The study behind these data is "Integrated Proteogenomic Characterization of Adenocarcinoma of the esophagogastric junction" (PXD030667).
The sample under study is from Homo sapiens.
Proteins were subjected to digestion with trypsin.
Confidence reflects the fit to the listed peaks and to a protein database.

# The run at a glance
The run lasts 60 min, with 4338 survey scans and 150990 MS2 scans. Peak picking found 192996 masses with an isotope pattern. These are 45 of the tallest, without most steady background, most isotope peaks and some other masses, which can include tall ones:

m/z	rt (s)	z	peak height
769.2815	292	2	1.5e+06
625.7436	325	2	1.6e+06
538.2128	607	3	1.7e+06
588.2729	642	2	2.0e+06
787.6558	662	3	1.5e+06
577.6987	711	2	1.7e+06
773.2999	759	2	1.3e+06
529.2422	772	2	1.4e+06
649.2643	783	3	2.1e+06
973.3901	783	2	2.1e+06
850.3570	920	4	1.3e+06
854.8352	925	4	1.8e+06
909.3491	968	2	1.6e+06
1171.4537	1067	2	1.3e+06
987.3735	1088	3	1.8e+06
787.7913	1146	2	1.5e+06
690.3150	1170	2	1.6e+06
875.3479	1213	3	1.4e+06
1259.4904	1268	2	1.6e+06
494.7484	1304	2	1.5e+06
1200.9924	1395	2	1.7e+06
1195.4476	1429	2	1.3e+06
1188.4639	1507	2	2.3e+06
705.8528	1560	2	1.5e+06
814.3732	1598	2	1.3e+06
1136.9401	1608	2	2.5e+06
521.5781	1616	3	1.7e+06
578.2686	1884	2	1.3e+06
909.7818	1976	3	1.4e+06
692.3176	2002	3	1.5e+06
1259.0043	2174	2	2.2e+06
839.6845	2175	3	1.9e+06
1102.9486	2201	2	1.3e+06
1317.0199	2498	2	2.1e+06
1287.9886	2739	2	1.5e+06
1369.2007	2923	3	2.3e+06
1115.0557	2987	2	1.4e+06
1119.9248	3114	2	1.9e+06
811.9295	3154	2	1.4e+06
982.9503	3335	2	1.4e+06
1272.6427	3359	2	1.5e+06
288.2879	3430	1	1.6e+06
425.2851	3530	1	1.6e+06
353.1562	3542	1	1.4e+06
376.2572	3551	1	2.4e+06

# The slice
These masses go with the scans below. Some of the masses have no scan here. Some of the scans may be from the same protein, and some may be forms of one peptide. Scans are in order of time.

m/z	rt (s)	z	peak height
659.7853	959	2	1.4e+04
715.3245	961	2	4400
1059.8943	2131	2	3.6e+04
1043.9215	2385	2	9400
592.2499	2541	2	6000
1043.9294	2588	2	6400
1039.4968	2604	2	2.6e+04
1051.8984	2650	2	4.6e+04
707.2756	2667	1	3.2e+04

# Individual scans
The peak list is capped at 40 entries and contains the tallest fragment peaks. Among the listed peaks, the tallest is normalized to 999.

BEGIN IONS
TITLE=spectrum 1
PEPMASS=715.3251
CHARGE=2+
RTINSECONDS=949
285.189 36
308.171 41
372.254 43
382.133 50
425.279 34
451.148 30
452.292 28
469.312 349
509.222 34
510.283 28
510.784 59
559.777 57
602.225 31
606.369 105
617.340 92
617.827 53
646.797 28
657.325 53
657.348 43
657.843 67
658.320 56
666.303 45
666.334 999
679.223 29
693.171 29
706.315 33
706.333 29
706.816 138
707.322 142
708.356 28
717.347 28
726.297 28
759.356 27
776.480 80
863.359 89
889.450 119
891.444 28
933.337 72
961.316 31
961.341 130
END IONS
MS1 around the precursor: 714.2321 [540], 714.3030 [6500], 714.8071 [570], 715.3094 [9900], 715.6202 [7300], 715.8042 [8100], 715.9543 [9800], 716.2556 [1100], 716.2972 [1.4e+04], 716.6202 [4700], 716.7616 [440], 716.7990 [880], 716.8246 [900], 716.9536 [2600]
Candidates:
* [Gln->pyro-Glu]-QSNS[Phospho]SSGLHPPKK (favoured)
* [Gln->pyro-Glu]-QSNSSS[Phospho]GLHPPKK (outside chance)
* [Gln->pyro-Glu]-QSNSS[Phospho]SGLHPPKK (outside chance)
The peaks do not settle the modification site.
Annotation for the first candidate: prec-H3PO4++ 666.33; y4 469.31; prec-NH3++ 13C 707.32; prec-NH3++ 706.82; b9 961.34; y5 606.37; b9-H3PO4 863.36; y7 776.48; a9 933.34; b4-H3PO4 382.13; y3 372.25; internal-GLH 308.17; prec-H2O++ 706.32; y10-H3PO4++ 510.28; y4-NH3 452.29; b8-H3PO4 726.30

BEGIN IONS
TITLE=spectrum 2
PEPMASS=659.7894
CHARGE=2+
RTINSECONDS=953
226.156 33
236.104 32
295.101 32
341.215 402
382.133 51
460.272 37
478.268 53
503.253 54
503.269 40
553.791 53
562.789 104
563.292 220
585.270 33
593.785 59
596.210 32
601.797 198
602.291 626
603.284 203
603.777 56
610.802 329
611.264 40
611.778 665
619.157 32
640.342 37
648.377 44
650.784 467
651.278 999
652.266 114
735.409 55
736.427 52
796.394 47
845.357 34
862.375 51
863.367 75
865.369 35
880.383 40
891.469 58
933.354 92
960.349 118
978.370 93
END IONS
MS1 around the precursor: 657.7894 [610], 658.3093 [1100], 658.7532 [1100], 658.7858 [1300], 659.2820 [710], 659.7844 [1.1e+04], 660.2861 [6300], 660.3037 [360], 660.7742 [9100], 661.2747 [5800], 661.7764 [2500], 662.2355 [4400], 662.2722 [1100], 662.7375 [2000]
Candidates:
* QSNSS[Phospho]SGLHPPK (uncertain)
* QSNS[Phospho]SSGLHPPK (uncertain)
The peaks do not settle the modification site.
Annotation for the first candidate: prec-NH3++ 651.28; prec-H2O++ 650.78; y3 341.22; prec-H3PO4++ 610.80; b9-H2O 960.35; y9-H3PO4 891.47; y7 735.41; y10-H3PO4++ 503.25; y4 478.27; y6 648.38; b9-H3PO4 880.38

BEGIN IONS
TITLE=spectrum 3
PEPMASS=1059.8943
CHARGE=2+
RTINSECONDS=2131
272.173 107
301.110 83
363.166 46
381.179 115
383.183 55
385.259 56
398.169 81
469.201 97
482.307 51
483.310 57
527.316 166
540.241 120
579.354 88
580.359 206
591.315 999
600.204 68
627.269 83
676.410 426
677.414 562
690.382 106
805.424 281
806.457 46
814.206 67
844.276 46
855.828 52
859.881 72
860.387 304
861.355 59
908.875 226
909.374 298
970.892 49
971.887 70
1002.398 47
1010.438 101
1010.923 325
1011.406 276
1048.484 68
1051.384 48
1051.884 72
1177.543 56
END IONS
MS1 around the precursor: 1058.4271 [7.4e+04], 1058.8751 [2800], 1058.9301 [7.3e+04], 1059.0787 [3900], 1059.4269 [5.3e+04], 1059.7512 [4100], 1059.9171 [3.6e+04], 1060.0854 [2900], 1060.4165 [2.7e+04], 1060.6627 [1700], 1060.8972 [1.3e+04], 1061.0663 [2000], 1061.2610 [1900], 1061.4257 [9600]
Candidates:
* WDS[Phospho]DNDEENEDVPISM[Oxidation]K (probable)
Annotation: y5 591.32; prec-H3PO4++ 1010.92; y7 805.42; y5-CH4SO 527.32; y3 381.18; y6 690.38; prec-NH3++ 13C 1051.88; y9 1048.48; b5-H3PO4 600.20; y10 1177.54; prec-NH3++ 1051.38; y3-H2O 363.17; b7-H3PO4 844.28

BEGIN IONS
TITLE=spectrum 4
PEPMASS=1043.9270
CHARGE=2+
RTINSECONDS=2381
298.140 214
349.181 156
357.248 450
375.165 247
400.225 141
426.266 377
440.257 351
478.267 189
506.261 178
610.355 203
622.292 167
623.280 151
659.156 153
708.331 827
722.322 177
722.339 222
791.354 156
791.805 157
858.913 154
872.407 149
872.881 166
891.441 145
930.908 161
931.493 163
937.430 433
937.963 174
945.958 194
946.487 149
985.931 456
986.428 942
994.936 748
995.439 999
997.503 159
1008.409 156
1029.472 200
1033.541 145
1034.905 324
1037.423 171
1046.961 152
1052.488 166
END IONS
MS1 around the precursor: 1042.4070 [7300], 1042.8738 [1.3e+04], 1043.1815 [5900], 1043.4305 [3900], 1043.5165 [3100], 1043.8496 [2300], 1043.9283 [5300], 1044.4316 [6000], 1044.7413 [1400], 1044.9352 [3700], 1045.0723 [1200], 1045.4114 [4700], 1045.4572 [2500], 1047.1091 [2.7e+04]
Candidates:
* ASSFLDTSKDC[Carbamidomethyl]S[Phospho]PSS[Phospho]PLK (probable)
* ASSFLDTSKDC[Carbamidomethyl]S[Phospho]PS[Phospho]SPLK (outside chance)
The peaks do not settle the modification site.
Annotation for the first candidate: prec-H3PO4++ 13C 995.44; y6 708.33; prec-H3PO4++ 994.94; y3 357.25; y4-H3PO4 426.27; prec-H2O++ 1034.91; b4-H2O 375.17; b7 722.34; y6-H3PO4 610.36; a5 478.27; b5 506.26; b10 1052.49; y17++ 1008.41; b8-H2O 791.35

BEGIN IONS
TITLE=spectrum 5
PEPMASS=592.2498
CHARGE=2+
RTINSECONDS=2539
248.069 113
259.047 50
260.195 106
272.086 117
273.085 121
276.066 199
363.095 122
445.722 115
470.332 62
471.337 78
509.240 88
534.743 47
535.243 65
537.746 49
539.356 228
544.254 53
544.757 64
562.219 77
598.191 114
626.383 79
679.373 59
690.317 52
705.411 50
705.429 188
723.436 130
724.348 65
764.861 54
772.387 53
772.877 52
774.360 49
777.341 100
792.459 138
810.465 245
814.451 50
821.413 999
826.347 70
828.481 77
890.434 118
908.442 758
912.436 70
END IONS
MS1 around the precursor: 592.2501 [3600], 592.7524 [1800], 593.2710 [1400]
Candidates:
* DC[Carbamidomethyl]SPSS[Phospho]PLKL (probable)
Annotation: y7 821.41; y8 908.44; y8-H3PO4 810.47; y5-H3PO4 539.36; b2 276.07; y7-H3PO4 723.44; b3 363.10; y8-H2O 890.43; y8-H2O++ 445.72; a2 248.07; y2 260.20; y6-H3PO4 626.38; b8-H3PO4 826.35; y4 470.33; internal-PSS[Phospho]PLK 690.32; y9++ 534.74

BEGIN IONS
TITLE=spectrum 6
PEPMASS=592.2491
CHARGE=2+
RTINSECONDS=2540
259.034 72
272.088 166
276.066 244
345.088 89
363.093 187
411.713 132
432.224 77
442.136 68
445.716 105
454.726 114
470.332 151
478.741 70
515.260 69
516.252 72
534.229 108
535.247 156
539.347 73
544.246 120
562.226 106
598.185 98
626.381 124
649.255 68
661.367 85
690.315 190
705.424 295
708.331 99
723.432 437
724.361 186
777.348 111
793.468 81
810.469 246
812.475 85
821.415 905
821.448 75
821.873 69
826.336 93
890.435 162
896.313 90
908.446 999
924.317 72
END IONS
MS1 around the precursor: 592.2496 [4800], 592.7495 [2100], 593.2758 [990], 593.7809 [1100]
Same precursor as scan 5 and at about the same time. Shared peaks include scan 5's b2, b3, y4, y7 and y8.
Candidates:
* DC[Carbamidomethyl]SPSS[Phospho]PLKL (probable)
* DC[Carbamidomethyl]SPS[Phospho]SPLKL (outside chance)
The peaks do not settle the modification site.
Annotation for the first candidate: y8 908.45; y7 821.42; y7-H3PO4 723.43; y8-H3PO4 810.47; b2 276.07; b3 363.09; y6 724.36; y8-H2O 890.44; y4 470.33; y6-H3PO4 626.38; y8++ 454.73; internal-PSS[Phospho]PL 562.23; y8-H2O++ 445.72; b8-H3PO4 826.34; a8 896.31; b3-H2O 345.09; y5-H3PO4 539.35; b8 924.32; b4-H2O 442.14

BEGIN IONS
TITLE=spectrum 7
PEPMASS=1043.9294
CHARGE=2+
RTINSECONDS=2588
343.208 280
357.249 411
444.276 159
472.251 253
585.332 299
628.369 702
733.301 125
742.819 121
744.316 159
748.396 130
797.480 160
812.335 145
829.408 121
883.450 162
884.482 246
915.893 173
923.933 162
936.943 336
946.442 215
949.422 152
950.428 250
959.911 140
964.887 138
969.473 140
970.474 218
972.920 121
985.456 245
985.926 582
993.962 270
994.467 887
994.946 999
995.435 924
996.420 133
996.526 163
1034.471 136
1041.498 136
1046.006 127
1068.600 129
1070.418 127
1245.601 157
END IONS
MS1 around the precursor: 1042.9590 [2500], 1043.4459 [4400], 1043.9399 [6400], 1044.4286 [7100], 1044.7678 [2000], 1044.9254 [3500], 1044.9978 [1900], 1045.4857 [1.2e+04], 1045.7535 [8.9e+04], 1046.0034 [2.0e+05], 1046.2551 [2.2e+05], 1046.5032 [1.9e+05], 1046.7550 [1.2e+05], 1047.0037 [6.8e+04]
Candidates:
* ASSFLDT[Phospho]SKDC[Carbamidomethyl]S[Phospho]PSSPLK (uncertain)
* ASSFLDTS[Phospho]KDC[Carbamidomethyl]S[Phospho]PSSPLK (outside chance)
* ASS[Phospho]FLDTSKDC[Carbamidomethyl]S[Phospho]PSSPLK (outside chance)
The peaks do not settle the modification site.
Annotation for the first candidate: prec-H3PO4++ 994.95; y6 628.37; y3 357.25; y16-H3PO4++ 915.89; y4 444.28; y16++ 964.89; b10-H3PO4 1034.47; y9 1070.42

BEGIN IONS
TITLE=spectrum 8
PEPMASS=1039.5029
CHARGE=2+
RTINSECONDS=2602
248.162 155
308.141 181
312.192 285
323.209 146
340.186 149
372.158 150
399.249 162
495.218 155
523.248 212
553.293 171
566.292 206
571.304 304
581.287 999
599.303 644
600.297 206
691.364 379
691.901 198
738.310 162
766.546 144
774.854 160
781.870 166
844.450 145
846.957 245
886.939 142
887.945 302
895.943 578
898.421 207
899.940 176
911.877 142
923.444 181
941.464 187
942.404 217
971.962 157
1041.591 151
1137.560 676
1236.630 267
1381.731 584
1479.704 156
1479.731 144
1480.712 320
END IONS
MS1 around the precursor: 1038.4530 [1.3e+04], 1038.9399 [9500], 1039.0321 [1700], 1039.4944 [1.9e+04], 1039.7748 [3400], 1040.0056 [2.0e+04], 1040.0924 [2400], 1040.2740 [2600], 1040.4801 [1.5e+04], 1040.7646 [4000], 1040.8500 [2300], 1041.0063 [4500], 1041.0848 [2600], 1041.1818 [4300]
Candidates:
* ESAPLTPSSAPVSQES[Phospho]LAVK (uncertain)
* ESAPLTPSSAPVS[Phospho]QESLAVK (outside chance)
The peaks do not settle the modification site.
Annotation for the first candidate: b6-H2O 581.29; b12 1137.56; b6 599.30; y14-H3PO4 1381.73; y17++ 895.94; y14-H3PO4++ 691.36; a6 571.30; internal-PLT 312.19; y17-H3PO4++ 846.96; b10 941.46; b10-H2O 923.44; y15-H2O++ 781.87; y14 1479.70; y17-H2O++ 886.94

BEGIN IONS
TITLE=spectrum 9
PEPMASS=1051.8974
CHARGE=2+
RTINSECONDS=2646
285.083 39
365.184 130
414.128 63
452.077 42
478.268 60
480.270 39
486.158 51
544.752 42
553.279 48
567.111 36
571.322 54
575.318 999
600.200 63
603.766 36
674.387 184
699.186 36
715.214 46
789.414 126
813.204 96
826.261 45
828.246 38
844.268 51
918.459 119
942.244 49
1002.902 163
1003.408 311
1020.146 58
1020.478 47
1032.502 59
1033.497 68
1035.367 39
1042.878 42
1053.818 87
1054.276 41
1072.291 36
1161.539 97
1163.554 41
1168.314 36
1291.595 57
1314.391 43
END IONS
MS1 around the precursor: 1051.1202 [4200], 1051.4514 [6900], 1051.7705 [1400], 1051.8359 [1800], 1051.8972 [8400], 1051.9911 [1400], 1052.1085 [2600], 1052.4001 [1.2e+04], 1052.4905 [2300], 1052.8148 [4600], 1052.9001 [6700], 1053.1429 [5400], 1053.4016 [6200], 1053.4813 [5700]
Against scan 3, the neutral mass is about 15.99 Da lighter. Moved by the same mass: that scan's y3 to 365.18, y5 to 575.32, y6 to 674.39, y7 to 789.41, y9 to 1032.50.
Candidates:
* WDS[Phospho]DNDEENEDVPISMK (secure)
Annotation: y5 575.32; prec-H3PO4++ 13C 1003.41; y6 674.39; prec-H3PO4++ 1002.90; y3 365.18; y7 789.41; y8 918.46; y10 1161.54; b6 813.20; y9 13C 1033.50; b5-H3PO4 600.20; y4 478.27; y9 1032.50; b4-H3PO4 486.16; b7-H3PO4 844.27; b7 942.24; prec-H2O++ 1042.88; b9-NH3 1168.31

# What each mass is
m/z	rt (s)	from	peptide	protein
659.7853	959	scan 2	QSNSS[Phospho]SGLHPPK (site uncertain)	DMXL1
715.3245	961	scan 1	[Gln->pyro-Glu]-QSNS[Phospho]SSGLHPPKK (site uncertain)	DMXL1
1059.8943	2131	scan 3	WDS[Phospho]DNDEENEDVPISM[Oxidation]K	DMXL1
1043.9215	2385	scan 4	ASSFLDTSKDC[Carbamidomethyl]S[Phospho]PSS[Phospho]PLK (site uncertain)	DMXL1
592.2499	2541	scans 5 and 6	DC[Carbamidomethyl]SPSS[Phospho]PLKL	DMXL1
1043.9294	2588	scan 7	ASSFLDT[Phospho]SKDC[Carbamidomethyl]S[Phospho]PSSPLK (site uncertain)	DMXL1
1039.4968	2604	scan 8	ESAPLTPSSAPVSQES[Phospho]LAVK (uncertain)	DMXL1, if the peptide is right
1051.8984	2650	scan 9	WDS[Phospho]DNDEENEDVPISMK	DMXL1
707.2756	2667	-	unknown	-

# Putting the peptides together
- Scans 1, 2, 3, 4, 5, 6, 7 and 9: 5 peptides of DmX-like protein 1 (DMXL1, Q9Y485). These scans cover residues 1268-1280, 1894-1912 and 1968-1984 of its 3027 residues. Scan 8 may belong here too.